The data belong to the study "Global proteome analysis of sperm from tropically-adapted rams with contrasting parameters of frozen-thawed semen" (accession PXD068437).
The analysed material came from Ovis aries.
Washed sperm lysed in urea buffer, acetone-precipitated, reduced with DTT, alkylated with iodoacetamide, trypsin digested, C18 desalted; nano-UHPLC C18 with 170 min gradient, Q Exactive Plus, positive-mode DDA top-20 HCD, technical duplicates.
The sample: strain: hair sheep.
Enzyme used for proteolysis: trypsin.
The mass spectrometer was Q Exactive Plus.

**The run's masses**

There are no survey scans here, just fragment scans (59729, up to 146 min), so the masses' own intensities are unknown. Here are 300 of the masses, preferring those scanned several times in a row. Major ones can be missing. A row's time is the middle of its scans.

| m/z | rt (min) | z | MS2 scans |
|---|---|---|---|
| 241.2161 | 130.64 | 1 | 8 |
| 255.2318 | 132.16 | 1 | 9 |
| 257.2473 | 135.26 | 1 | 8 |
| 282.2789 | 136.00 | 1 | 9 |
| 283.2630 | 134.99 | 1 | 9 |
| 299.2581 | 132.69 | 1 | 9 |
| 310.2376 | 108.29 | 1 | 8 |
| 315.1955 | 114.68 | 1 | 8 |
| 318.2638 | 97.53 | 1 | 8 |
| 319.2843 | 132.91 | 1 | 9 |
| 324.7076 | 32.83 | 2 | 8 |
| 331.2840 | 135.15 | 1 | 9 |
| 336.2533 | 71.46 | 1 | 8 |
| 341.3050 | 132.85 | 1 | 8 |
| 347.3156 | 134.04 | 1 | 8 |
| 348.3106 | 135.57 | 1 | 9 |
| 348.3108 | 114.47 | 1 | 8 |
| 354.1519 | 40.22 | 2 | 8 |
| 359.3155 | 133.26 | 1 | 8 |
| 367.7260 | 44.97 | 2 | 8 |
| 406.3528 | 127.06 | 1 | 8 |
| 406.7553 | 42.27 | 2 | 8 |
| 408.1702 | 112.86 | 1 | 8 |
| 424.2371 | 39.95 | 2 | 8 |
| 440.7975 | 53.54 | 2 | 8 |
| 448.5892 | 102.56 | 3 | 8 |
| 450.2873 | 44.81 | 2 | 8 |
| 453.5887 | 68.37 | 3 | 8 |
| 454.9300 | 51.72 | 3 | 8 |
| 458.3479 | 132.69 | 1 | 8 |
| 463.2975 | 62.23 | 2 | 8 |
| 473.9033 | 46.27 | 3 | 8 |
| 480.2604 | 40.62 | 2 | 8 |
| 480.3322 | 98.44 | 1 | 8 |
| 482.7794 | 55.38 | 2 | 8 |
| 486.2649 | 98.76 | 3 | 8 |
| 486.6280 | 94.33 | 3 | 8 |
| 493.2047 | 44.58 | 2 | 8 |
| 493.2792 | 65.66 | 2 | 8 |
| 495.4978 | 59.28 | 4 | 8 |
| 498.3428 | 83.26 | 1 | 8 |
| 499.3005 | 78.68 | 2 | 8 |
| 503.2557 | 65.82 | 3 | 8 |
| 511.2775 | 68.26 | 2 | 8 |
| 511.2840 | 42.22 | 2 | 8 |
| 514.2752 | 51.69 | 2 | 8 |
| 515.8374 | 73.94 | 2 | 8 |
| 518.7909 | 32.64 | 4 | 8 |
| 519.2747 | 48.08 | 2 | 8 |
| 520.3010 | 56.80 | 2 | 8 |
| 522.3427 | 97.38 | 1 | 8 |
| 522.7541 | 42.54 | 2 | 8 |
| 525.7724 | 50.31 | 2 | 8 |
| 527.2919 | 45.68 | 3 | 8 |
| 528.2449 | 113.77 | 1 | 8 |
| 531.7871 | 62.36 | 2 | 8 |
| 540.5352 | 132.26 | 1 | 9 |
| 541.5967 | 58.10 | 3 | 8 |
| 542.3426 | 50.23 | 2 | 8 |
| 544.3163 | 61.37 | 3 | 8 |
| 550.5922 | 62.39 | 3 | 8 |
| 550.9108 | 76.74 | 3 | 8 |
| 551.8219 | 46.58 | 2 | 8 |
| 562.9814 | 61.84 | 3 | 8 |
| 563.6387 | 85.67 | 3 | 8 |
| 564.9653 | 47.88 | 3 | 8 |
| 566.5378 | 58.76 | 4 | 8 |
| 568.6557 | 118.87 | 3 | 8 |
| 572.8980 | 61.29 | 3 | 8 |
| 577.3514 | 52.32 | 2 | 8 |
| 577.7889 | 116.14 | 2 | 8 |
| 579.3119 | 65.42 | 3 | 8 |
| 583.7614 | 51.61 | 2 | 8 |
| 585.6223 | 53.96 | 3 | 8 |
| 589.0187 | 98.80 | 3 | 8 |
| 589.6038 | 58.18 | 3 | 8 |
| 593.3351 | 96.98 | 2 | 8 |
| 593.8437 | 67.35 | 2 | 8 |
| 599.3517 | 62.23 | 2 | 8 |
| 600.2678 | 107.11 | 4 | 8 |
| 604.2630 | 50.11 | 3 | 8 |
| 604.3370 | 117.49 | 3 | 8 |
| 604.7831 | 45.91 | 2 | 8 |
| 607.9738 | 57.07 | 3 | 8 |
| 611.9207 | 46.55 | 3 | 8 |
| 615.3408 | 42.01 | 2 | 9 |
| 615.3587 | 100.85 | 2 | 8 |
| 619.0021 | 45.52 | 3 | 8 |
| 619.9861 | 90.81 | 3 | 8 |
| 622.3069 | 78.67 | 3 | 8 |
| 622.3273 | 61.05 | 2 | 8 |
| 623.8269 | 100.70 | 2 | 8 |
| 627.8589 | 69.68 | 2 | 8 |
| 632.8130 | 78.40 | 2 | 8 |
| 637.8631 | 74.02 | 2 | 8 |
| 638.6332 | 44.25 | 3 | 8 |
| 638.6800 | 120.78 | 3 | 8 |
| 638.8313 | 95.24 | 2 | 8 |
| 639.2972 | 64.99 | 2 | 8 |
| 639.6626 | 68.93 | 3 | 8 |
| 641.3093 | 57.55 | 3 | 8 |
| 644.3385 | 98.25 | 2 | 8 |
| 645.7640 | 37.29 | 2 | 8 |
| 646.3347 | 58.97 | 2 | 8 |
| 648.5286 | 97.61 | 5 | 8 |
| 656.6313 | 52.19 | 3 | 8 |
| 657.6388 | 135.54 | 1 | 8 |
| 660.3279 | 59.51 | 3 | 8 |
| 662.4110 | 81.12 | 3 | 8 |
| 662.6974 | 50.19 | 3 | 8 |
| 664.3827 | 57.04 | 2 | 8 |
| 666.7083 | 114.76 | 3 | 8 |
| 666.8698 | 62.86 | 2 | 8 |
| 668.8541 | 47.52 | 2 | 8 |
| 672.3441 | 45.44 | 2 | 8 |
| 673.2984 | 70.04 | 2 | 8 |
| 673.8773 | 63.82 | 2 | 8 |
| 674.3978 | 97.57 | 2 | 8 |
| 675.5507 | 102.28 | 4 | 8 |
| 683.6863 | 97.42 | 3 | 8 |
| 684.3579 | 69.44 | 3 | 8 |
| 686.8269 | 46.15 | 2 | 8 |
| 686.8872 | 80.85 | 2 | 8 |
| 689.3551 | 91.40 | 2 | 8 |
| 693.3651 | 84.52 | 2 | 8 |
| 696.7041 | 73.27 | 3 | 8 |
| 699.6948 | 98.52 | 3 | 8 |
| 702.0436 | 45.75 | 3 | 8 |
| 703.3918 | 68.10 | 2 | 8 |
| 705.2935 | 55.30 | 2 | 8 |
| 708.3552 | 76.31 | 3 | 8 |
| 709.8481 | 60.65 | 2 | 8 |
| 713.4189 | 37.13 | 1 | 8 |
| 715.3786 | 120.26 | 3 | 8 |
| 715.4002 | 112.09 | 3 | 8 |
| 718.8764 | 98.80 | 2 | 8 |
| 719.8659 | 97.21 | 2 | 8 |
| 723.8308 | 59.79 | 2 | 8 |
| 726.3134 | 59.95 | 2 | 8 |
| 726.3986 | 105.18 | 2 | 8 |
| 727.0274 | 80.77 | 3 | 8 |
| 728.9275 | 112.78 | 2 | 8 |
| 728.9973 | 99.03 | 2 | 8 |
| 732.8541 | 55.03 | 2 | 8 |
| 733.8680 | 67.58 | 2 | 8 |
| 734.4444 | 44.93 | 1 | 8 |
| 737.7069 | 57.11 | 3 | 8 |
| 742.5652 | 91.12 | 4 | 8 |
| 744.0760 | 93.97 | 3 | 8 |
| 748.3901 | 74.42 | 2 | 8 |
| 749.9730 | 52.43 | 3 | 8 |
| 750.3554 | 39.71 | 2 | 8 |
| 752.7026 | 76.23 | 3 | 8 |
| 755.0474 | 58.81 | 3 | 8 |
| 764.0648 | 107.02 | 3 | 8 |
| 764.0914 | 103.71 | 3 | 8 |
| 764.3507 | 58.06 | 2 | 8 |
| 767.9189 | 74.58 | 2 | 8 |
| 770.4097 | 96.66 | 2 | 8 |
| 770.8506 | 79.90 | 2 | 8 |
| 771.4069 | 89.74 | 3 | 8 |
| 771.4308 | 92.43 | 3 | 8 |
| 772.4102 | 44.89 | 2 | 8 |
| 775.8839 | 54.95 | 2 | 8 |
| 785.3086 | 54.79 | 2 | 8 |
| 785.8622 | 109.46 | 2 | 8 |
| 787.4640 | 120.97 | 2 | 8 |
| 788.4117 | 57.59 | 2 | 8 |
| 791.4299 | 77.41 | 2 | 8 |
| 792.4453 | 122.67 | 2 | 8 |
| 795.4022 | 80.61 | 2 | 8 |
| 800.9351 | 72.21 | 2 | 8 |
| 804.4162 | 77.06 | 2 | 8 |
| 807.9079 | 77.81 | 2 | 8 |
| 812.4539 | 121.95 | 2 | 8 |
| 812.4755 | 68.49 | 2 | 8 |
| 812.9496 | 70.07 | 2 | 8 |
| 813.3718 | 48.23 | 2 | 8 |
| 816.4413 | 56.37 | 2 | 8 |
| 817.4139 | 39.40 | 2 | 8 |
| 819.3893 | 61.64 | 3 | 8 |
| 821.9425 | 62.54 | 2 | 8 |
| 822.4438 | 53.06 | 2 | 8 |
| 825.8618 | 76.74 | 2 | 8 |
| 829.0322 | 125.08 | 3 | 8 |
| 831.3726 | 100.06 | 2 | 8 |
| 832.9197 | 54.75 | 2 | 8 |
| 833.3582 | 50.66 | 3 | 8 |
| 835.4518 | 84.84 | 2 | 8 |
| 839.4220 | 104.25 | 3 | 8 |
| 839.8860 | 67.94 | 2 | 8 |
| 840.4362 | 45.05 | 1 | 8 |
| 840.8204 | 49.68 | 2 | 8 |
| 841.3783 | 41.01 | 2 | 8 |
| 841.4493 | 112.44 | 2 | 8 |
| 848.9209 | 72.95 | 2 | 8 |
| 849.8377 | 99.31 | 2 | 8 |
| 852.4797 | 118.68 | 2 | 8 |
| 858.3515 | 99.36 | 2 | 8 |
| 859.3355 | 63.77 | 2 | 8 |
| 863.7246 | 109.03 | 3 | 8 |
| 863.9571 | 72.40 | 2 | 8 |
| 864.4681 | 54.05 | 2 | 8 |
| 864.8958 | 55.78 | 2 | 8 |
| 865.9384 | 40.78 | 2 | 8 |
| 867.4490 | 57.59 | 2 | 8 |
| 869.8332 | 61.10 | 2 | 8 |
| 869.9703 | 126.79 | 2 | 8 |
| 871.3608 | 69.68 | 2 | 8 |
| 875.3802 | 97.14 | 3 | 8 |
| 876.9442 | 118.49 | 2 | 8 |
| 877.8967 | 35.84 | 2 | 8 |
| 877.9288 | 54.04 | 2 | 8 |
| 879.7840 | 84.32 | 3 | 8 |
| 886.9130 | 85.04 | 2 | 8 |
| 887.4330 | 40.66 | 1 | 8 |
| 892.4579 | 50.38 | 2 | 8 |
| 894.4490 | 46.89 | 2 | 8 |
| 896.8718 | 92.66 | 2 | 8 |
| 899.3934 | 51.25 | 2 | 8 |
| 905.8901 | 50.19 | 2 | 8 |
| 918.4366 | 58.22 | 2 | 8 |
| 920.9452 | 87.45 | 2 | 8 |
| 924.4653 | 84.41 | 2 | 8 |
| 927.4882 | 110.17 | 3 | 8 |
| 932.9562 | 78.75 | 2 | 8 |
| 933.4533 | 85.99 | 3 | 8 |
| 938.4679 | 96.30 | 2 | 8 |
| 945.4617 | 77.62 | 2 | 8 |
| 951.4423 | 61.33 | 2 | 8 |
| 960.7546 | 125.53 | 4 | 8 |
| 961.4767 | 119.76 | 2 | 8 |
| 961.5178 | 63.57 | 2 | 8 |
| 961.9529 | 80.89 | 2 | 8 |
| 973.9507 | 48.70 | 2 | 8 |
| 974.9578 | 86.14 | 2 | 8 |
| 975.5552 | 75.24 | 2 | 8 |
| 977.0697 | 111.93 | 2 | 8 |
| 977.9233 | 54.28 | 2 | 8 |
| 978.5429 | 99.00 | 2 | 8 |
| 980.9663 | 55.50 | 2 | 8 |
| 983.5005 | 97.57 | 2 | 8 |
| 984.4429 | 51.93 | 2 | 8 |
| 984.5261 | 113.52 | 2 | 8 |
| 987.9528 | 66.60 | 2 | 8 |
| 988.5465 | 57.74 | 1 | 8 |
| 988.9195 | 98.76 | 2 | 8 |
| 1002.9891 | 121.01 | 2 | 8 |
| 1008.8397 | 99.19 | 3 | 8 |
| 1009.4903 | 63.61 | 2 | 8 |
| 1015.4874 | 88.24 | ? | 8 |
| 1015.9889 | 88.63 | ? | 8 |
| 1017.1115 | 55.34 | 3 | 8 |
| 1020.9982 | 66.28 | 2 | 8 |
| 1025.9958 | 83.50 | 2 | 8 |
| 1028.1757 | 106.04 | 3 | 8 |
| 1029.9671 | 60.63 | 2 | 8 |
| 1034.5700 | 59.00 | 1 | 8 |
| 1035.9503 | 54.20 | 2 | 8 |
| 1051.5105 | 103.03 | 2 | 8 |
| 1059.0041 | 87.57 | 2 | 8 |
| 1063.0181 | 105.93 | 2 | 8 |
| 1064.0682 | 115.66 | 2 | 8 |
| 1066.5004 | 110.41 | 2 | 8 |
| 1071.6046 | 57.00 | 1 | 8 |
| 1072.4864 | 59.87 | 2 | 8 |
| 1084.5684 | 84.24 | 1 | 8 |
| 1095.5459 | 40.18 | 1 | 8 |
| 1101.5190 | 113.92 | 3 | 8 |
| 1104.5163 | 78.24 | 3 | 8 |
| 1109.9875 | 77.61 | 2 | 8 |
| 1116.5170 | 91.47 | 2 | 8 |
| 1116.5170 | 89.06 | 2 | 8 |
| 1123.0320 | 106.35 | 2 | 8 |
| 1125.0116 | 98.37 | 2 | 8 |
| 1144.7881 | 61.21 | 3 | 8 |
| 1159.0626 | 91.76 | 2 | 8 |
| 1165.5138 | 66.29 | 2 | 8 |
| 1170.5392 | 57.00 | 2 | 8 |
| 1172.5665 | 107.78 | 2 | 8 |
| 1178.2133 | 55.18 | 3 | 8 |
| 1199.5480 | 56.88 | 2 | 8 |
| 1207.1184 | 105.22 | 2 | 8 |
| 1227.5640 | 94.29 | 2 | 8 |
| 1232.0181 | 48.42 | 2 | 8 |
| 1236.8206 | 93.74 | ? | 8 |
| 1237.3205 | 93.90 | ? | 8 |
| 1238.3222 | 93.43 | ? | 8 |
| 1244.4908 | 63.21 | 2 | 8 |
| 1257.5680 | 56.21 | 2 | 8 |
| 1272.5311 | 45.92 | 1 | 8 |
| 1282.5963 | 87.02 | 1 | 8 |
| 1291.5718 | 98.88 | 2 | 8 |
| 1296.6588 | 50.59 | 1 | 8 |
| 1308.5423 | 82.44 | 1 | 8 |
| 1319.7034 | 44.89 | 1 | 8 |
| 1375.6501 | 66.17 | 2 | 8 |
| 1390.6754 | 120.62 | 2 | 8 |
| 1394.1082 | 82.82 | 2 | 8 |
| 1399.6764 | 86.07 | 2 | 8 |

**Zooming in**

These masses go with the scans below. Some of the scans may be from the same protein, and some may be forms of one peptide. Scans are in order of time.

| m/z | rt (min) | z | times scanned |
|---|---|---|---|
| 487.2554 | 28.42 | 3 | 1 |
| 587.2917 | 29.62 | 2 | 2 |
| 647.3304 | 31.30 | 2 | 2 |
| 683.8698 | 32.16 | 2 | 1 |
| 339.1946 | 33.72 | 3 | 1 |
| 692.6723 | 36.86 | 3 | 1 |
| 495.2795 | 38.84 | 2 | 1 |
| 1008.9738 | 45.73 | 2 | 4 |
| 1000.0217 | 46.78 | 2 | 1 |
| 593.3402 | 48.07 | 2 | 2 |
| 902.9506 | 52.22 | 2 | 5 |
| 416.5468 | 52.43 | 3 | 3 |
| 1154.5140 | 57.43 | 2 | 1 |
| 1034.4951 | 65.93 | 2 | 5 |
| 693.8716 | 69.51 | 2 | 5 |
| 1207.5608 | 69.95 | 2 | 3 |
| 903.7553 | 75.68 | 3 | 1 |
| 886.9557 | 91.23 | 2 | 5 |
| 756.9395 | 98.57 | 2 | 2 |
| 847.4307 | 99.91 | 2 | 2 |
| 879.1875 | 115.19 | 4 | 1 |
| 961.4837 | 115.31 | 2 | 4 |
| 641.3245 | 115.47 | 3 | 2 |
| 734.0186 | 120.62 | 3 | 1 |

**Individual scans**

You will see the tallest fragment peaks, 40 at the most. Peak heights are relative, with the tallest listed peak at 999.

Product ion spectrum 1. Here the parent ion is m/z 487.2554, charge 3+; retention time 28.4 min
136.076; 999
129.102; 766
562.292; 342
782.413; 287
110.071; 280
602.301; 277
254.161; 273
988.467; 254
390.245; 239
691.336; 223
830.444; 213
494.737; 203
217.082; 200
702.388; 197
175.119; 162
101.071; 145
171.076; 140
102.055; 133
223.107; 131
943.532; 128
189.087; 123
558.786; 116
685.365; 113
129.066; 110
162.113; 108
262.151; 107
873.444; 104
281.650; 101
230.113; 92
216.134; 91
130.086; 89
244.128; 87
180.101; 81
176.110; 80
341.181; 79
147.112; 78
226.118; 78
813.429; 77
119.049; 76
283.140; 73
Call: TDATQIQSQRPSK
Confidence: 90%
Source protein: Tetratricopeptide repeat domain 16 (TTC16, A0AC11ER17)
Assigned peaks: 101.071 (immonium Q), 129.102 (y1-H2O+), 130.086 (y1-NH3+), 147.112 (y1+), 189.087 (a2+), 216.134 (y2-H2O+), 217.082 (b2+), 685.365 (y6-NH3+), 702.388 (y6+), 830.444 (y7+), 943.532 (y8+)

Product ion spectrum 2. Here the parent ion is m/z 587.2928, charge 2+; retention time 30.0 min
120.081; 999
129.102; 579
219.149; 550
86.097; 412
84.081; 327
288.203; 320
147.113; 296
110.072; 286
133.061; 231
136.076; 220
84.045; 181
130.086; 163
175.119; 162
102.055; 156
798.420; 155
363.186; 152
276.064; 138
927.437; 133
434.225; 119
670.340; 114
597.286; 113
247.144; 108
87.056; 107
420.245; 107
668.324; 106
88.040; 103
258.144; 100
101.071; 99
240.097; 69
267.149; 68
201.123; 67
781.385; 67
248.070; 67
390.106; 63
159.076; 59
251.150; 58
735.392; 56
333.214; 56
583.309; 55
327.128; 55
Call: FVEQSYSSVK
Confidence: 99%
Source protein: Calsequestrin (JEQ12_001064, A0A836AJ37)
Assigned peaks: 84.045 (immonium E-H2O), 84.081 (immonium K-NH3), 101.071 (immonium Q), 102.055 (immonium E), 120.081 (immonium F), 129.102 (y1-H2O+), 130.086 (y1-NH3+), 136.076 (immonium Y), 147.113 (y1+), 219.149 (a2+), 247.144 (b2+), 333.214 (y3+), 420.245 (y4+), 583.309 (y5+), 670.340 (y6+), 927.437 (y8+)
Likely co-fragmented peptide: DC(+57.02)NLAYASEK (2+, m/z 585.76): 276.064 (b2+), 363.186 (y3+), 390.106 (b3+), 434.225 (y4+), 597.286 (y5+), 668.324 (y6+)

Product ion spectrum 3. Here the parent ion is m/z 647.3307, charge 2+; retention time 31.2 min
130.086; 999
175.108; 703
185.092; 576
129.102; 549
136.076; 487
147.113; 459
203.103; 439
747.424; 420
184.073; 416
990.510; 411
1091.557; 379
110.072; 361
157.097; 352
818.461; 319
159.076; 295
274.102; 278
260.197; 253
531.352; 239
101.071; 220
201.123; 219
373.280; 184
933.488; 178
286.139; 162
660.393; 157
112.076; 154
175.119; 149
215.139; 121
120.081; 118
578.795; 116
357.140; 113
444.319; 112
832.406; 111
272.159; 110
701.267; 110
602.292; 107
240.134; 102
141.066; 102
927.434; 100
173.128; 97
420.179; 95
Call: TTTGDASESALLK
Confidence: 99%
Source protein: Calsequestrin (JEQ12_001064, A0A836AJ37)
Assigned peaks: 129.102 (y1-H2O+), 130.086 (y1-NH3+), 141.066 (internal TG-H2O), 147.113 (y1+), 159.076 (internal TG), 175.108 (a2+), 185.092 (b2-H2O+), 203.103 (b2+), 260.197 (y2+), 272.159 (internal SAL), 274.102 (internal TGD), 286.139 (b3-H2O+), 373.280 (y3+), 444.319 (y4+), 531.352 (y5+), 660.393 (y6+), 747.424 (y7+), 818.461 (y8+), 933.488 (y9+), 990.510 (y10+), 1091.557 (y11+)

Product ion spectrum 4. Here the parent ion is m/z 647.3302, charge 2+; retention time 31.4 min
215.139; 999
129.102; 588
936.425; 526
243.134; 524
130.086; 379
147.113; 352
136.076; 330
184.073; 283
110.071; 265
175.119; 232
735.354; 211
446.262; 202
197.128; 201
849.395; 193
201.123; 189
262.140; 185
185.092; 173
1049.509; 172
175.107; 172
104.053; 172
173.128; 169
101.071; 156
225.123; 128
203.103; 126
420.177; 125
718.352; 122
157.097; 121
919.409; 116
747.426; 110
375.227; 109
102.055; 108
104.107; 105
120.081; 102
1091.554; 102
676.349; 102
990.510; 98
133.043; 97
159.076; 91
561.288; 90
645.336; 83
The same precursor as scan 3 and at about the same time. Shared peaks include that scan's b2+, y1+, y7+, y10+ and y11+.
Call: TTTGDASESALLK
Confidence: 90%
Source protein: Calsequestrin (JEQ12_001064, A0A836AJ37)
Assigned peaks: 102.055 (immonium E), 129.102 (y1-H2O+), 130.086 (y1-NH3+), 147.113 (y1+), 175.107 (a2+), 185.092 (b2-H2O+), 203.103 (b2+), 747.426 (y7+), 990.510 (y10+), 1091.554 (y11+)

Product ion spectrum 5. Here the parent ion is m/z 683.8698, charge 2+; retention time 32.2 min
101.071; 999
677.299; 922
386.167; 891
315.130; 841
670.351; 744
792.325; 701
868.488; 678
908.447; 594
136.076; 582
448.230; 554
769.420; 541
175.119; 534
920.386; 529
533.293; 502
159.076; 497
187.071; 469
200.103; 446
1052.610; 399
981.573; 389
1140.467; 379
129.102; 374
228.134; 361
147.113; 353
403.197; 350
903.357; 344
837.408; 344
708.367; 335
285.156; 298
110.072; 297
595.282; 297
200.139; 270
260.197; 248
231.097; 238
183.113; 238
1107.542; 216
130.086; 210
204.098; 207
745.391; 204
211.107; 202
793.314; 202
Call: DAQAIVVHGSELK
Confidence: 99%
Source protein: Calsequestrin (JEQ12_001064, A0A836AJ37)
Assigned peaks: 101.071 (immonium Q), 110.072 (immonium H), 129.102 (y1-H2O+), 130.086 (y1-NH3+), 147.113 (y1+), 159.076 (a2+), 187.071 (b2+), 200.103 (internal AQ), 260.197 (y2+), 315.130 (b3+), 386.167 (b4+), 533.293 (y5+), 670.351 (y6+), 769.420 (y7+), 868.488 (y8+), 981.573 (y9+), 1052.610 (y10+), 1107.542 (b11+)
Likely co-fragmented peptide: LNGYQDGGDSWR (2+, m/z 684.30): 175.119 (y1+), 228.134 (b2+), 285.156 (b3+), 448.230 (y3+), 677.299 (y6+), 792.325 (y7+), 920.386 (y8+), 1140.467 (y10+)

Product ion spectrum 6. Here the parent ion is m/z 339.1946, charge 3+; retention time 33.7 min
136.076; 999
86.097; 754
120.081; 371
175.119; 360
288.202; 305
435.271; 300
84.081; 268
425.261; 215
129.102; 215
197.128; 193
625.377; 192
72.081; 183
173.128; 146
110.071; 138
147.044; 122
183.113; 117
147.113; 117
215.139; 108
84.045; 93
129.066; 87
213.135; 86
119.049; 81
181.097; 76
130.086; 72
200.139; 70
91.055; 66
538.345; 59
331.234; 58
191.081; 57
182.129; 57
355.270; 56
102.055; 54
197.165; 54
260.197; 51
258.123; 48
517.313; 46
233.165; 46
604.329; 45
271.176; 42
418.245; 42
Call: YQVSIHLR
Confidence: 99%
Source protein: Calsequestrin (JEQ12_001064, A0A836AJ37)
Assigned peaks: 72.081 (immonium V), 84.045 (immonium Q-NH3), 86.097 (immonium L/I), 110.071 (immonium H), 136.076 (immonium Y), 175.119 (y1+), 213.135 (y3++), 271.176 (y2-NH3+), 288.202 (y2+), 418.245 (y7-NH3++), 425.261 (y3+), 538.345 (y4+), 625.377 (y5+)

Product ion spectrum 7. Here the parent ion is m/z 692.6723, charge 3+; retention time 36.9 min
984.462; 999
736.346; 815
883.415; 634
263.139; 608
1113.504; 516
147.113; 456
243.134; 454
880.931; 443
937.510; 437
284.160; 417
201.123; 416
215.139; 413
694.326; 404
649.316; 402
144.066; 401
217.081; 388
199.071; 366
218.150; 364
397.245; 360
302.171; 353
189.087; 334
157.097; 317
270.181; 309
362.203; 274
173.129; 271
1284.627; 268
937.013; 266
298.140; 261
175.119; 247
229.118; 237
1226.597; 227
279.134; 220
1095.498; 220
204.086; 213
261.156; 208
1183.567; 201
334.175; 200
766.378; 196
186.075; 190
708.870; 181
Call: DTVTQDNGIRPSSLDQMAK
Confidence: 90%
Source protein: Trifunctional enzyme subunit beta, mitochondrial (JEQ12_013716, A0A6P3E9R6)
Assigned peaks: 147.113 (y1+), 189.087 (a2+), 199.071 (b2-H2O+), 201.123 (y2-NH3+), 217.081 (b2+), 218.150 (y2+), 284.160 (internal TVT-H2O), 298.140 (b3-H2O+), 302.171 (internal TVT), 708.870 (y13++), 766.378 (y14++), 880.931 (y16++), 1284.627 (b12+)
Likely co-fragmented peptide: GVLETFSGTETNK (2+, m/z 691.84): 157.097 (b2+), 261.156 (y2+), 270.181 (b3+), 362.203 (y3+), 649.316 (y6+), 736.346 (y7+), 883.415 (y8+), 984.462 (y9+), 1113.504 (y10+), 1226.597 (y11+)

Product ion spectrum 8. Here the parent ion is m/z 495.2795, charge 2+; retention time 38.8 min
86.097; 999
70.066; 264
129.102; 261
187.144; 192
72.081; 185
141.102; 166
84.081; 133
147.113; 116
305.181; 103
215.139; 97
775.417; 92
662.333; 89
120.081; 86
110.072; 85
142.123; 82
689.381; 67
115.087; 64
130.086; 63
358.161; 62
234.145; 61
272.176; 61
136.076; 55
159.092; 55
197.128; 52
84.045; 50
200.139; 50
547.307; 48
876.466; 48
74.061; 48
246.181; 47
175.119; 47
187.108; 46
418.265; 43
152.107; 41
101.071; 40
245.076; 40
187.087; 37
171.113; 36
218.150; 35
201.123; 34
Call: LTLDELSAK
Confidence: 99%
Source protein: Calsequestrin (JEQ12_001064, A0A836AJ37)
Assigned peaks: 74.061 (immonium T), 84.045 (immonium E-H2O), 84.081 (immonium K-NH3), 86.097 (immonium L/I), 129.102 (y1-H2O+), 130.086 (y1-NH3+), 147.113 (y1+), 187.144 (a2+), 197.128 (b2-H2O+), 200.139 (y2-H2O+), 201.123 (y2-NH3+), 215.139 (b2+), 218.150 (y2+), 245.076 (internal DE), 305.181 (y3+), 358.161 (internal LDE), 418.265 (y4+), 547.307 (y5+), 662.333 (y6+), 775.417 (y7+), 876.466 (y8+)

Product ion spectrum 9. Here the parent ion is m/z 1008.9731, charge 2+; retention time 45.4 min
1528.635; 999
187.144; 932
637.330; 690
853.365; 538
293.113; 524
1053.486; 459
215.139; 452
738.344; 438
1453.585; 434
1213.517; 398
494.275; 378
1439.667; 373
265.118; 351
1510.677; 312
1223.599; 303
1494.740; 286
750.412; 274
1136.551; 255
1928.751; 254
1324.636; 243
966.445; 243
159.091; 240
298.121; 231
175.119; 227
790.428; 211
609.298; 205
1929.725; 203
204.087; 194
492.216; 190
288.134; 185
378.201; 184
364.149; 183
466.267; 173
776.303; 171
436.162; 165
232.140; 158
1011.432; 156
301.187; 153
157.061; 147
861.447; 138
Call: TIYEADTSEEQIGNTFAK
Confidence: 99%
Source protein: Calsequestrin (JEQ12_001064, A0A836AJ37)
Assigned peaks: 187.144 (a2+), 215.139 (b2+), 364.149 (internal YEA), 378.201 (b3+), 466.267 (y4+), 637.330 (y6+), 750.412 (y7+), 861.447 (y8-NH3+), 1136.551 (y10+), 1223.599 (y11+), 1324.636 (y12+), 1439.667 (y13+), 1510.677 (y14+)

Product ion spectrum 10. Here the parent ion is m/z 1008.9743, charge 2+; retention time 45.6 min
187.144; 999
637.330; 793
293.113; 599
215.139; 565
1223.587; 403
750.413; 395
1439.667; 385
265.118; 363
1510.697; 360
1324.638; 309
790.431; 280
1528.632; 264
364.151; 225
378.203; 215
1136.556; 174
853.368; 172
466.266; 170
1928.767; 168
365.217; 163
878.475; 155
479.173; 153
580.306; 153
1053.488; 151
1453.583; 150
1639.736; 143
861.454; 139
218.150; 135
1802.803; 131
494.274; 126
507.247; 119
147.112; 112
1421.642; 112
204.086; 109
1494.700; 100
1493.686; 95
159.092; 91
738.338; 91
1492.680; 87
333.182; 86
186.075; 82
Same precursor as scan 9 and at about the same time. Shared peaks include scan 9's y4+, y6+, y7+, y10+, y11+, y12+, y13+ and y14+.
Call: TIYEADTSEEQIGNTFAK
Confidence: 99%
Source protein: Calsequestrin (JEQ12_001064, A0A836AJ37)
Assigned peaks: 147.112 (y1+), 187.144 (a2+), 215.139 (b2+), 218.150 (y2+), 265.118 (internal YE-CO), 293.113 (internal YE), 364.151 (internal YEA), 365.217 (y3+), 378.203 (b3+), 466.266 (y4+), 507.247 (b4+), 580.306 (y5+), 637.330 (y6+), 750.413 (y7+), 861.454 (y8-NH3+), 878.475 (y8+), 1136.556 (y10+), 1223.587 (y11+), 1324.638 (y12+), 1421.642 (y13-H2O+), 1439.667 (y13+), 1492.680 (y14-H2O+), 1493.686 (y14-NH3+), 1494.700 (y14-NH3+ 13C), 1510.697 (y14+), 1639.736 (y15+), 1802.803 (y16+)

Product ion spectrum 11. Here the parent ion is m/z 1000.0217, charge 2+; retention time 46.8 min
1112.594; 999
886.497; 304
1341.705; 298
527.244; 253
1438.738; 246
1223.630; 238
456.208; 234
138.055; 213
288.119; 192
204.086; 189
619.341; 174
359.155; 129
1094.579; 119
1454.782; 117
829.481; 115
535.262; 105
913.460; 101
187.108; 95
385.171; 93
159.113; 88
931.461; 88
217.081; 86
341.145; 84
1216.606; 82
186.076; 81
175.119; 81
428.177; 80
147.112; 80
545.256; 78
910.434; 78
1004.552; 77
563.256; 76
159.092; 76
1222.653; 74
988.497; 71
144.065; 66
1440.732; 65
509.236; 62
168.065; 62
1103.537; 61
Call: SVSEAALTQPEGPLGTNSLK
Confidence: 90%
Source protein: Lipase E, hormone sensitive type (LIPE, A0AC11D7M7)
Assigned peaks: 147.112 (y1+), 159.113 (a2+), 187.108 (b2+), 217.081 (internal SE), 288.119 (internal SEA), 359.155 (internal SEAA), 385.171 (b4-H2O+), 456.208 (b5-H2O+), 527.244 (b6-H2O+), 545.256 (b6+), 619.341 (y6+), 829.481 (y8+), 886.497 (y9+), 1094.579 (y11-H2O+), 1112.594 (y11+), 1223.630 (y12-NH3+), 1341.705 (y13+), 1454.782 (y14+)

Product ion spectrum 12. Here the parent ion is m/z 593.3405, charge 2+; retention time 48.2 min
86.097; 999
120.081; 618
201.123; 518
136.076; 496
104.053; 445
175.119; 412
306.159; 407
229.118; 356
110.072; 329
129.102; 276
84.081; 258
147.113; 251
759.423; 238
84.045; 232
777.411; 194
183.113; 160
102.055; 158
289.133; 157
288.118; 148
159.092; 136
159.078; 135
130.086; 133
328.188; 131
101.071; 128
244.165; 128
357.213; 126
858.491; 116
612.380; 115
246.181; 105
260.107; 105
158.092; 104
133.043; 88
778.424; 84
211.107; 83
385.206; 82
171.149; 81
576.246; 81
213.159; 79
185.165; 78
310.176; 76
Call: EVVVGDLVEVK
Confidence: 99%
Source protein: Calsequestrin (JEQ12_001064, A0A836AJ37)
Assigned peaks: 84.045 (immonium E-H2O), 84.081 (immonium K-NH3), 86.097 (immonium L/I), 102.055 (a1+), 129.102 (y1-H2O+), 130.086 (y1-NH3+), 147.113 (y1+), 201.123 (a2+), 211.107 (b2-H2O+), 229.118 (b2+), 246.181 (y2+), 310.176 (b3-H2O+), 328.188 (b3+), 357.213 (y3-H2O+), 385.206 (internal VGDL), 759.423 (y7+), 858.491 (y8+)

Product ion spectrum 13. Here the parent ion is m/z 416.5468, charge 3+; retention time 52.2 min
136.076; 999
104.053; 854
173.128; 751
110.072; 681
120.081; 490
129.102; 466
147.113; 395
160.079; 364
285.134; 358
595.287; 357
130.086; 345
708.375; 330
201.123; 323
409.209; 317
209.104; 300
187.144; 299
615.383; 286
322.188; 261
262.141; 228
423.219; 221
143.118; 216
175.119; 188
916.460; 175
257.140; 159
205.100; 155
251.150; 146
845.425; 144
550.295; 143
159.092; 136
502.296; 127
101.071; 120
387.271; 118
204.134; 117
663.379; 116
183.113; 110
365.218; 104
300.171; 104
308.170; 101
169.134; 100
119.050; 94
Call: MTVAHLWFDK
Confidence: 99%
Source protein: Calsequestrin (JEQ12_001064, A0A836AJ37)
Assigned peaks: 104.053 (immonium M), 110.072 (immonium H), 120.081 (immonium F), 129.102 (y1-H2O+), 130.086 (y1-NH3+), 147.113 (y1+), 159.092 (immonium W), 173.128 (internal TV-CO), 183.113 (internal TV-H2O), 201.123 (internal TV), 205.100 (a2+), 209.104 (internal AH), 251.150 (internal HL), 262.141 (y2+), 300.171 (internal LW), 308.170 (internal VAH), 322.188 (internal AHL), 409.209 (y3+), 423.219 (y6++), 595.287 (y4+), 708.375 (y5+), 845.425 (y6+), 916.460 (y7+)

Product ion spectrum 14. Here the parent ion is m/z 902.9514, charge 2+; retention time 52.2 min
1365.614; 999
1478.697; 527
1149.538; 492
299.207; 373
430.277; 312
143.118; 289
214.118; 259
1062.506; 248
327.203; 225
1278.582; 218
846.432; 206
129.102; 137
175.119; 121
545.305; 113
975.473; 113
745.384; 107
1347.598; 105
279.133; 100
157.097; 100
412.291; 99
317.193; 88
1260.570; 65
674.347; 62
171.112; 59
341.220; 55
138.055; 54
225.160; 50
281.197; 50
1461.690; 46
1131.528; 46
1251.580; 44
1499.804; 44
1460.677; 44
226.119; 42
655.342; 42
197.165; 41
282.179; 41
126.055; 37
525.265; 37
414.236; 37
Call: GVGIISESSETAEDIAAR
Confidence: 99%
Source protein: Calsequestrin (JEQ12_001064, A0A836AJ37)
Assigned peaks: 129.102 (a2+), 143.118 (internal GI-CO), 157.097 (b2+), 171.112 (internal GI), 175.119 (y1+), 214.118 (b3+), 299.207 (a4+), 317.193 (y3+), 327.203 (b4+), 430.277 (y4+), 545.305 (y5+), 674.347 (y6+), 745.384 (y7+), 846.432 (y8+), 975.473 (y9+), 1062.506 (y10+), 1131.528 (y11-H2O+), 1149.538 (y11+), 1260.570 (y12-H2O+), 1278.582 (y12+), 1347.598 (y13-H2O+), 1365.614 (y13+), 1460.677 (y14-H2O+), 1461.690 (y14-H2O+ 13C), 1478.697 (y14+)

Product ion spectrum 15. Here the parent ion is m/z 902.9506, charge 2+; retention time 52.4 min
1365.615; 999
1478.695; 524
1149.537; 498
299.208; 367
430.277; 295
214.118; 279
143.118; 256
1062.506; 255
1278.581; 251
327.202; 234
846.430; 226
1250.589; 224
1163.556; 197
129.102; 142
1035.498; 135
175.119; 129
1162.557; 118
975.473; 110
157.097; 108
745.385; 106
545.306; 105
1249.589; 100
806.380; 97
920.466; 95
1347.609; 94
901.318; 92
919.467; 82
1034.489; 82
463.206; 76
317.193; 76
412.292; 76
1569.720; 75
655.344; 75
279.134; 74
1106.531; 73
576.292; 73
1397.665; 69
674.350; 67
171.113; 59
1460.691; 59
The same precursor as scan 14 and at about the same time. Shared peaks include scan 14's y7+, y8+, y9+, y10+, y11+, y12+, y13+ and y14+.
Call: GVGIISESSETAEDIAAR
Confidence: 99%
Source protein: Calsequestrin (JEQ12_001064, A0A836AJ37)
Assigned peaks: 129.102 (a2+), 143.118 (internal GI-CO), 157.097 (b2+), 171.113 (internal GI), 175.119 (y1+), 214.118 (b3+), 299.208 (a4+), 317.193 (y3+), 327.202 (b4+), 430.277 (y4+), 545.306 (y5+), 674.350 (y6+), 745.385 (y7+), 846.430 (y8+), 975.473 (y9+), 1062.506 (y10+), 1149.537 (y11+), 1278.581 (y12+), 1347.609 (y13-H2O+), 1365.615 (y13+), 1460.691 (y14-H2O+), 1478.695 (y14+)

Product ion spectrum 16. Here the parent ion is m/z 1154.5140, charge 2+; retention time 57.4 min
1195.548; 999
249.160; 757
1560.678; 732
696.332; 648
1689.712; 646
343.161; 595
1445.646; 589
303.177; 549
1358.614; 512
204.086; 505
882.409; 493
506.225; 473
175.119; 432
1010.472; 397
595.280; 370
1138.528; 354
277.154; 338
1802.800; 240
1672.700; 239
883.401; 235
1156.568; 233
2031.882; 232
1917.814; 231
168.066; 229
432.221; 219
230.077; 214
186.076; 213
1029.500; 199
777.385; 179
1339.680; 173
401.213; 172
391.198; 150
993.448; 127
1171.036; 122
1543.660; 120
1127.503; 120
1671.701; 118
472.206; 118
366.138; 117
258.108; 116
Call: YINDLEDSYGQQWTYEQR
Confidence: 99%
Source protein: Calsequestrin (JEQ12_001064, A0A836AJ37)
Assigned peaks: 175.119 (y1+), 230.077 (internal ND), 249.160 (a2+), 258.108 (internal EQ), 277.154 (b2+), 303.177 (y2+), 343.161 (internal IND), 391.198 (b3+), 432.221 (y3+), 472.206 (internal NDLE), 506.225 (b4+), 595.280 (y4+), 696.332 (y5+), 882.409 (y6+), 993.448 (y7-NH3+), 1010.472 (y7+), 1138.528 (y8+), 1195.548 (y9+), 1358.614 (y10+), 1445.646 (y11+), 1543.660 (y12-NH3+), 1560.678 (y12+), 1671.701 (y13-H2O+), 1672.700 (y13-NH3+), 1689.712 (y13+), 1802.800 (y14+), 1917.814 (y15+), 2031.882 (y16+)

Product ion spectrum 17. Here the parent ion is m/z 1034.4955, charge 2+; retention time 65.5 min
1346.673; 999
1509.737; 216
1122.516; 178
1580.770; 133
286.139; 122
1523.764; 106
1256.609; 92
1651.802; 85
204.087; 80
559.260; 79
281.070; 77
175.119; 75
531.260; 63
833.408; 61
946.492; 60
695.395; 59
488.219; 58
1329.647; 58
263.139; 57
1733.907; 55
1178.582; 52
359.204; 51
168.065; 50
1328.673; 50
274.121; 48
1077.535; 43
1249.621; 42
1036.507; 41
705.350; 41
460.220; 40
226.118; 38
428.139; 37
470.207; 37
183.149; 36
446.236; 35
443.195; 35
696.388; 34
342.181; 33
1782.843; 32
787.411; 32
Call: DGIMAAYPATMLQSTASPSR
Confidence: 99%
Source protein: Lipase E, hormone sensitive type (LIPE, A0AC11D7M7)
Assigned peaks: 175.119 (y1+), 274.121 (internal MAA), 286.139 (b3+), 342.181 (y3-NH3+), 359.204 (y3+), 446.236 (y4+), 460.220 (a5+), 470.207 (b5-H2O+), 488.219 (b5+), 531.260 (a6+), 559.260 (b6+), 705.350 (y7+), 833.408 (y8+), 946.492 (y9+), 1077.535 (y10+), 1178.582 (y11+), 1249.621 (y12+), 1328.673 (y13-H2O+), 1329.647 (y13-NH3+), 1346.673 (y13+), 1509.737 (y14+), 1580.770 (y15+), 1651.802 (y16+), 1782.843 (y17+)

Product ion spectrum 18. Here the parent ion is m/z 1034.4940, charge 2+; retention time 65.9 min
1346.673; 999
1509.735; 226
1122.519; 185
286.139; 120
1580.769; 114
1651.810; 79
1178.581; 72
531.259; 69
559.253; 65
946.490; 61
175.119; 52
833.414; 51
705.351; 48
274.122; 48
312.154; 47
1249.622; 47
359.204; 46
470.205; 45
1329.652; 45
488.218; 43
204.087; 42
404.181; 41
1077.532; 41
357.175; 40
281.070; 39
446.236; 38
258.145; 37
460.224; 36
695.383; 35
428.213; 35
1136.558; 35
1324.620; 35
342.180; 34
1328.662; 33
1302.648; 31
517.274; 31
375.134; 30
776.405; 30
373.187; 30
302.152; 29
Same precursor as scan 17 and at about the same time. Recurring here: scan 17's y9+, y10+, y11+, y12+, y13+, y14+, y15+ and y16+.
Call: DGIMAAYPATMLQSTASPSR
Confidence: 99%
Source protein: Lipase E, hormone sensitive type (LIPE, A0AC11D7M7)
Assigned peaks: 175.119 (y1+), 258.145 (a3+), 274.122 (internal MAA), 286.139 (b3+), 302.152 (internal GIM), 342.180 (y3-NH3+), 357.175 (internal TASP), 359.204 (y3+), 446.236 (y4+), 460.224 (a5+), 470.205 (b5-H2O+), 488.218 (b5+), 517.274 (y5+), 531.259 (a6+), 559.253 (b6+), 705.351 (y7+), 833.414 (y8+), 946.490 (y9+), 1077.532 (y10+), 1178.581 (y11+), 1249.622 (y12+), 1328.662 (y13-H2O+), 1329.652 (y13-NH3+), 1346.673 (y13+), 1509.735 (y14+), 1580.769 (y15+), 1651.810 (y16+)

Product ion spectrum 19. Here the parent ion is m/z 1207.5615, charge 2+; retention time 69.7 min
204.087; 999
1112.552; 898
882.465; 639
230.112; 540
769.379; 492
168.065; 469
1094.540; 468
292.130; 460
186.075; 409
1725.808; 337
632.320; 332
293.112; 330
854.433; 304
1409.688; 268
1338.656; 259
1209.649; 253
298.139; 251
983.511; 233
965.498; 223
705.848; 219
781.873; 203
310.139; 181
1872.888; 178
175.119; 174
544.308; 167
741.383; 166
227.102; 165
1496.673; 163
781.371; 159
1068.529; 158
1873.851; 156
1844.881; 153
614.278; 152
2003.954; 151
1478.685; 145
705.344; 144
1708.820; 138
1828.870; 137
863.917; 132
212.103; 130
Call: no confident match

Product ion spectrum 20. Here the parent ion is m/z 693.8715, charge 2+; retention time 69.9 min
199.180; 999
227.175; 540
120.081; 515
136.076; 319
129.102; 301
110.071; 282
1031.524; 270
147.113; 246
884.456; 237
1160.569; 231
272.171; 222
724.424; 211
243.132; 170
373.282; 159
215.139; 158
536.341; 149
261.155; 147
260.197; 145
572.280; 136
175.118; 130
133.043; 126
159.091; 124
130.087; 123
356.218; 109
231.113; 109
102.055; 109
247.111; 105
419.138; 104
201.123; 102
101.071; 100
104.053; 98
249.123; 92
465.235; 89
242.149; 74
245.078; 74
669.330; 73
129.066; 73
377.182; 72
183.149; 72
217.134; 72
Call: ILEFC(+57.02)STYLLK
Confidence: 99%
Source protein: Calsequestrin (JEQ12_001064, A0A836AJ37)
Assigned peaks: 102.055 (immonium E), 120.081 (immonium F), 129.102 (y1-H2O+), 130.087 (y1-NH3+), 133.043 (immonium C(cam)), 136.076 (immonium Y), 147.113 (y1+), 199.180 (a2+), 215.139 (internal LE-CO), 227.175 (b2+), 243.132 (internal LE), 260.197 (y2+), 356.218 (b3+), 373.282 (y3+), 465.235 (internal STYL), 536.341 (y4+), 724.424 (y6+), 884.456 (y7+), 1031.524 (y8+), 1160.569 (y9+)

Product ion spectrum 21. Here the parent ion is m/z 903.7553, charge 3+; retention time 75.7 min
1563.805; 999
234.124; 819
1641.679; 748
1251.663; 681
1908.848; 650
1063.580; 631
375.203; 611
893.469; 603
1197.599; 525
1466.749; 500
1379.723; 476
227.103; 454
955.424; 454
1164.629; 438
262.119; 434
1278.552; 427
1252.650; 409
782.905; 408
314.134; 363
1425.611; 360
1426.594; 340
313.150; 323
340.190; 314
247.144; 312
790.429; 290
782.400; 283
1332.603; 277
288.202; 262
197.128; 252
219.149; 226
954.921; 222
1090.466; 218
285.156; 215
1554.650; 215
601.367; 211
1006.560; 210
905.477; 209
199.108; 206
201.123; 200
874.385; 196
Call: NFLSPELPAVSEFSTSETMGHSADR
Confidence: 90%
Source protein: Trifunctional enzyme subunit beta, mitochondrial (JEQ12_013716, A0A6P3E9R6)
Assigned peaks: 234.124 (a2+), 262.119 (b2+), 314.134 (internal SPE), 340.190 (internal PEL), 375.203 (b3+), 874.385 (y8+), 954.921 (y18++), 955.424 (y18++ 13C), 1090.466 (y10+), 1278.552 (y12+), 1425.611 (y13+), 1554.650 (y14+), 1641.679 (y15+), 1908.848 (y18+)

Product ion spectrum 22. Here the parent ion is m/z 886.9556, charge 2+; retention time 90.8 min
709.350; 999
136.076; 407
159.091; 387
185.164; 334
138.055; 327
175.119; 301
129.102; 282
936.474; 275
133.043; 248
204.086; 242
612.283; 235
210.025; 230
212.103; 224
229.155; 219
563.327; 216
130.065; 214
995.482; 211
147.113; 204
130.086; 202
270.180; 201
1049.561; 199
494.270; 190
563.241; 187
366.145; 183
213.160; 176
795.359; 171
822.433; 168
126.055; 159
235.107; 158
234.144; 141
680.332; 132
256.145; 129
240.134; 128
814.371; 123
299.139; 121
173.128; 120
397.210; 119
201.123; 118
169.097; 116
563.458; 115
Call: VLGFC(+57.02)FLNLPNTYSK
Confidence: 99%
Source protein: Calsequestrin (JEQ12_001064, A0A836AJ37)
Assigned peaks: 129.102 (y1-H2O+), 130.086 (y1-NH3+), 133.043 (immonium C(cam)), 136.076 (immonium Y), 147.113 (y1+), 185.164 (a2+), 213.160 (b2+), 234.144 (y2+), 270.180 (b3+), 397.210 (y3+), 563.241 (internal PNTYS), 709.350 (y6+), 822.433 (y7+), 936.474 (y8+), 1049.561 (y9+)

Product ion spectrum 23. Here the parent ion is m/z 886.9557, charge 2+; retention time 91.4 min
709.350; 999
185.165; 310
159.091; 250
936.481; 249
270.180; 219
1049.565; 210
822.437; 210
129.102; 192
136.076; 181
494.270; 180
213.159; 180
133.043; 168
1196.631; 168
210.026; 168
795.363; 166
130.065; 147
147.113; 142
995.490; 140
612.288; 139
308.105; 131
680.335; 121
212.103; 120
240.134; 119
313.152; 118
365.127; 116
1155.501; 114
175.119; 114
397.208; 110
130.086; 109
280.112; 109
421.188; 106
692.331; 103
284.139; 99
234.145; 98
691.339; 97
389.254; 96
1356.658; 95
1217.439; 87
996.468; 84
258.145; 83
The same precursor as scan 22. The peaks in common include scan 22's b3+, y1+, y2+, y3+, y6+, y7+, y8+ and y9+.
Call: VLGFC(+57.02)FLNLPNTYSK
Confidence: 99%
Source protein: Calsequestrin (JEQ12_001064, A0A836AJ37)
Assigned peaks: 129.102 (y1-H2O+), 130.086 (y1-NH3+), 133.043 (immonium C(cam)), 136.076 (immonium Y), 147.113 (y1+), 185.165 (a2+), 212.103 (internal PN), 213.159 (b2+), 234.145 (y2+), 270.180 (b3+), 280.112 (internal FC(+57.02)-CO), 308.105 (internal FC(+57.02)), 313.152 (internal PNT), 365.127 (internal GFC(+57.02)), 397.208 (y3+), 421.188 (internal C(+57.02)FL), 691.339 (y6-H2O+), 692.331 (y6-NH3+), 709.350 (y6+), 822.437 (y7+), 936.481 (y8+), 1049.565 (y9+), 1196.631 (y10+), 1356.658 (y11+)

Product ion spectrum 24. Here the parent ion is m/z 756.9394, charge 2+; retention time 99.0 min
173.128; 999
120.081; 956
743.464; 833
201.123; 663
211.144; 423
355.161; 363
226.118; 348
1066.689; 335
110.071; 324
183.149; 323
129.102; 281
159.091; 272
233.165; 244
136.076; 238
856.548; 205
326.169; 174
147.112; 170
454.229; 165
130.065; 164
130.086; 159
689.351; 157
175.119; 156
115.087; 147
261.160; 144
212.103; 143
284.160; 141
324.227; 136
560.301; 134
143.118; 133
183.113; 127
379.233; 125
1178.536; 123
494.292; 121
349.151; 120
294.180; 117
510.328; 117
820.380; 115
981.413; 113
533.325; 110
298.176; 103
Call: SLMDPLLPLSVLSK
Confidence: 90%
Source protein: Lipase E, hormone sensitive type (LIPE, A0AC11D7M7)
Assigned peaks: 129.102 (y1-H2O+), 130.086 (y1-NH3+), 147.112 (y1+), 173.128 (a2+), 183.113 (b2-H2O+), 201.123 (b2+), 298.176 (internal PLS), 324.227 (internal PLL), 326.169 (internal DPL), 510.328 (internal PLSVL), 533.325 (y5+), 743.464 (y7+), 856.548 (y8+), 1066.689 (y10+)

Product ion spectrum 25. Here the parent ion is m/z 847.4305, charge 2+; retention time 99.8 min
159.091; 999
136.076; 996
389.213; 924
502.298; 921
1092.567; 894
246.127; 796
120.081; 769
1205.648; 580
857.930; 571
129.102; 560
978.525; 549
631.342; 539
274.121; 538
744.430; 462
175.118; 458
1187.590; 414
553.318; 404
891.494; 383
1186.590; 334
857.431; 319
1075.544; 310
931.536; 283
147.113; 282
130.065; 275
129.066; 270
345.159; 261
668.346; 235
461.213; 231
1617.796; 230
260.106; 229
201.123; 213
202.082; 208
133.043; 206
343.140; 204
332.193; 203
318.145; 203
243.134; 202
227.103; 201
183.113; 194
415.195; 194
Call: GASSWLNSFLELGGQK
Confidence: 99%
Source protein: Lipase E, hormone sensitive type (LIPE, A0AC11D7M7)
Assigned peaks: 120.081 (immonium F), 129.066 (b2+), 129.102 (y1-H2O+), 147.113 (y1+), 159.091 (immonium W), 202.082 (internal NS), 243.134 (internal LE), 274.121 (internal SW), 332.193 (y3+), 389.213 (y4+), 502.298 (y5+), 631.342 (y6+), 744.430 (y7+), 891.494 (y8+), 978.525 (y9+), 1075.544 (y10-NH3+), 1092.567 (y10+), 1205.648 (y11+)

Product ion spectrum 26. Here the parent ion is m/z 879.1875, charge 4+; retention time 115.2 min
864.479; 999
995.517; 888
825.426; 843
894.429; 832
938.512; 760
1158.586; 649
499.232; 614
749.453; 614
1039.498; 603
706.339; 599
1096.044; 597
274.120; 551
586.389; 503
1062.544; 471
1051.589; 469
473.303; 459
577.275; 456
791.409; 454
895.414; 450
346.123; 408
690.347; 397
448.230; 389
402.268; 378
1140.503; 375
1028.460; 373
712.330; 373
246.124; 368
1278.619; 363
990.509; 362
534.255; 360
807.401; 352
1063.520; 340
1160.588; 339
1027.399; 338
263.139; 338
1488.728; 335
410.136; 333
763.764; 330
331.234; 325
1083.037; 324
Call: unidentified

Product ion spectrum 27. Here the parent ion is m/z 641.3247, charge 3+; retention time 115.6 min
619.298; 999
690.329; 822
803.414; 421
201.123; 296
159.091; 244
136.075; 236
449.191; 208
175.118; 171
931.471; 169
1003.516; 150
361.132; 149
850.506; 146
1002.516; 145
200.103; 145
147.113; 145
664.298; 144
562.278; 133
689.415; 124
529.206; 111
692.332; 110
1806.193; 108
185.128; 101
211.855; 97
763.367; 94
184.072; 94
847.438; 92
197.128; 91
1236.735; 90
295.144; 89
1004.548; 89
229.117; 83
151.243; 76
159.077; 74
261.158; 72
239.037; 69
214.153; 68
Call: GSDTWFILAQIAGLC(+57.02)NR
Confidence: 99%
Source protein: Calsequestrin (JEQ12_001064, A0A836AJ37)
Assigned peaks: 159.091 (immonium W), 175.118 (y1+), 185.128 (internal LA), 200.103 (internal AQ), 261.158 (internal FI), 361.132 (b4+), 449.191 (y3+), 529.206 (b5-H2O+), 562.278 (y4+), 619.298 (y5+), 690.329 (y6+), 803.414 (y7+), 931.471 (y8+), 1002.516 (y9+), 1003.516 (y9+ 13C)

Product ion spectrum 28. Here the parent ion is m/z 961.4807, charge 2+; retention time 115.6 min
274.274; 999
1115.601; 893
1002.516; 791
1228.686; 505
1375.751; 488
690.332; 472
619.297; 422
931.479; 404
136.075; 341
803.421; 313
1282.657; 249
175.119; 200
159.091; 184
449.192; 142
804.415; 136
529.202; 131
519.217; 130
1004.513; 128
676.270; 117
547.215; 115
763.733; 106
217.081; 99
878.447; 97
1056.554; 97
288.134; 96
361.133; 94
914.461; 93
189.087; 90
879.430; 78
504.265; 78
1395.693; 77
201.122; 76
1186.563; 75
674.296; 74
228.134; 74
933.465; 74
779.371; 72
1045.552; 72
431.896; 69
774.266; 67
Same neutral mass as scan 27, at another charge and at about the same time. Recurring here: scan 27's b4+, y1+, y3+, y5+, y6+, y7+, y8+ and y9+.
Call: GSDTWFILAQIAGLC(+57.02)NR
Confidence: 99%
Source protein: Calsequestrin (JEQ12_001064, A0A836AJ37)
Assigned peaks: 159.091 (immonium W), 175.119 (y1+), 189.087 (internal DT-CO), 217.081 (internal DT), 288.134 (internal TW), 361.133 (b4+), 449.192 (y3+), 519.217 (a5+), 529.202 (b5-H2O+), 547.215 (b5+), 619.297 (y5+), 676.270 (b6-H2O+), 690.332 (y6+), 803.421 (y7+), 914.461 (y8-NH3+), 931.479 (y8+), 1002.516 (y9+), 1115.601 (y10+), 1228.686 (y11+), 1375.751 (y12+)

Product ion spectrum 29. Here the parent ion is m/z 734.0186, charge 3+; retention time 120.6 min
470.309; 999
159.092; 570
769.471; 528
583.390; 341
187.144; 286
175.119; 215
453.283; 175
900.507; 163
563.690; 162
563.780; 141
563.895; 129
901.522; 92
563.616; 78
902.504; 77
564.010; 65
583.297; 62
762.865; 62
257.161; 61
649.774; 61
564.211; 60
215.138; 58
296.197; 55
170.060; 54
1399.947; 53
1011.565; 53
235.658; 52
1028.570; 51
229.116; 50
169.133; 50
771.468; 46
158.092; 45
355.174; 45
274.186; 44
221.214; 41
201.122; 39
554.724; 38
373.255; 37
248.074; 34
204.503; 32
Call: no confident match

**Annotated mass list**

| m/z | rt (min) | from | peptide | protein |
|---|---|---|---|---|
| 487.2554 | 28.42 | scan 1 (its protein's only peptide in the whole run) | TDATQIQSQRPSK | TTC16 (rests on one peptide) |
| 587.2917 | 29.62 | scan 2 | FVEQSYSSVK | Calsequestrin (A0A836AJ37) |
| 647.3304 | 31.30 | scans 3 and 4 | TTTGDASESALLK | Calsequestrin (A0A836AJ37) |
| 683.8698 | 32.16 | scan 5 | DAQAIVVHGSELK | Calsequestrin (A0A836AJ37) |
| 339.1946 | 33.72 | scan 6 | YQVSIHLR | Calsequestrin (A0A836AJ37) |
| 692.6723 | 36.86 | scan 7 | DTVTQDNGIRPSSLDQMAK | Trifunctional enzyme subunit beta, mitochondrial (A0A6P3E9R6) |
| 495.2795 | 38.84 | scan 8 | LTLDELSAK | Calsequestrin (A0A836AJ37) |
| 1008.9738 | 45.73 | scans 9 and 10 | TIYEADTSEEQIGNTFAK | Calsequestrin (A0A836AJ37) |
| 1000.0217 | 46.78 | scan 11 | SVSEAALTQPEGPLGTNSLK | LIPE |
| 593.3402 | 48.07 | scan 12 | EVVVGDLVEVK | Calsequestrin (A0A836AJ37) |
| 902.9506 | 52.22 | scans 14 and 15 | GVGIISESSETAEDIAAR | Calsequestrin (A0A836AJ37) |
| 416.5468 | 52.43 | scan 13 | MTVAHLWFDK | Calsequestrin (A0A836AJ37) |
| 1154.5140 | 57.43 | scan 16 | YINDLEDSYGQQWTYEQR | Calsequestrin (A0A836AJ37) |
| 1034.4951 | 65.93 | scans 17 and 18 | DGIMAAYPATMLQSTASPSR | LIPE |
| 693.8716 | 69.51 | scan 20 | ILEFC(+57.02)STYLLK | Calsequestrin (A0A836AJ37) |
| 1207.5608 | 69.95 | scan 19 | not assigned | - |
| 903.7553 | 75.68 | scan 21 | NFLSPELPAVSEFSTSETMGHSADR | Trifunctional enzyme subunit beta, mitochondrial (A0A6P3E9R6) |
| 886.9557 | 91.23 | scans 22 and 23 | VLGFC(+57.02)FLNLPNTYSK | Calsequestrin (A0A836AJ37) |
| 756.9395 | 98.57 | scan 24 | SLMDPLLPLSVLSK | LIPE |
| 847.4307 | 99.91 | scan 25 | GASSWLNSFLELGGQK | LIPE |
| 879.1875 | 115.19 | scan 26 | not assigned | - |
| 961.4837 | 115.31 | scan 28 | GSDTWFILAQIAGLC(+57.02)NR | Calsequestrin (A0A836AJ37) |
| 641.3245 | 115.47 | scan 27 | GSDTWFILAQIAGLC(+57.02)NR | Calsequestrin (A0A836AJ37) |
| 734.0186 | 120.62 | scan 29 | not assigned | - |

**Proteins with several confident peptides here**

- Scans 2, 3, 4, 5, 6, 8, 9, 10, 12, 13, 14, 15, 16, 20, 22, 23, 27 and 28: 13 peptides of Calsequestrin (JEQ12_001064, A0A836AJ37). These scans cover residues 182-192, 1077-1085, 1417-1461, 1477-1499, 1519-1526, 1544-1554, 1582-1596, 1659-1676, 1688-1700 and 1923-1940 of its 2438 residues.
- Scans 7 and 21: 2 peptides of Trifunctional enzyme subunit beta, mitochondrial (JEQ12_013716, A0A6P3E9R6). These scans cover residues 206-230 and 274-292 of its 475 residues.
- Scans 11, 17, 18, 24 and 25: 4 peptides of Lipase E, hormone sensitive type (LIPE, A0AC11D7M7). These scans cover residues 732-751, 754-767, 808-823 and 838-857 of its 1042 residues.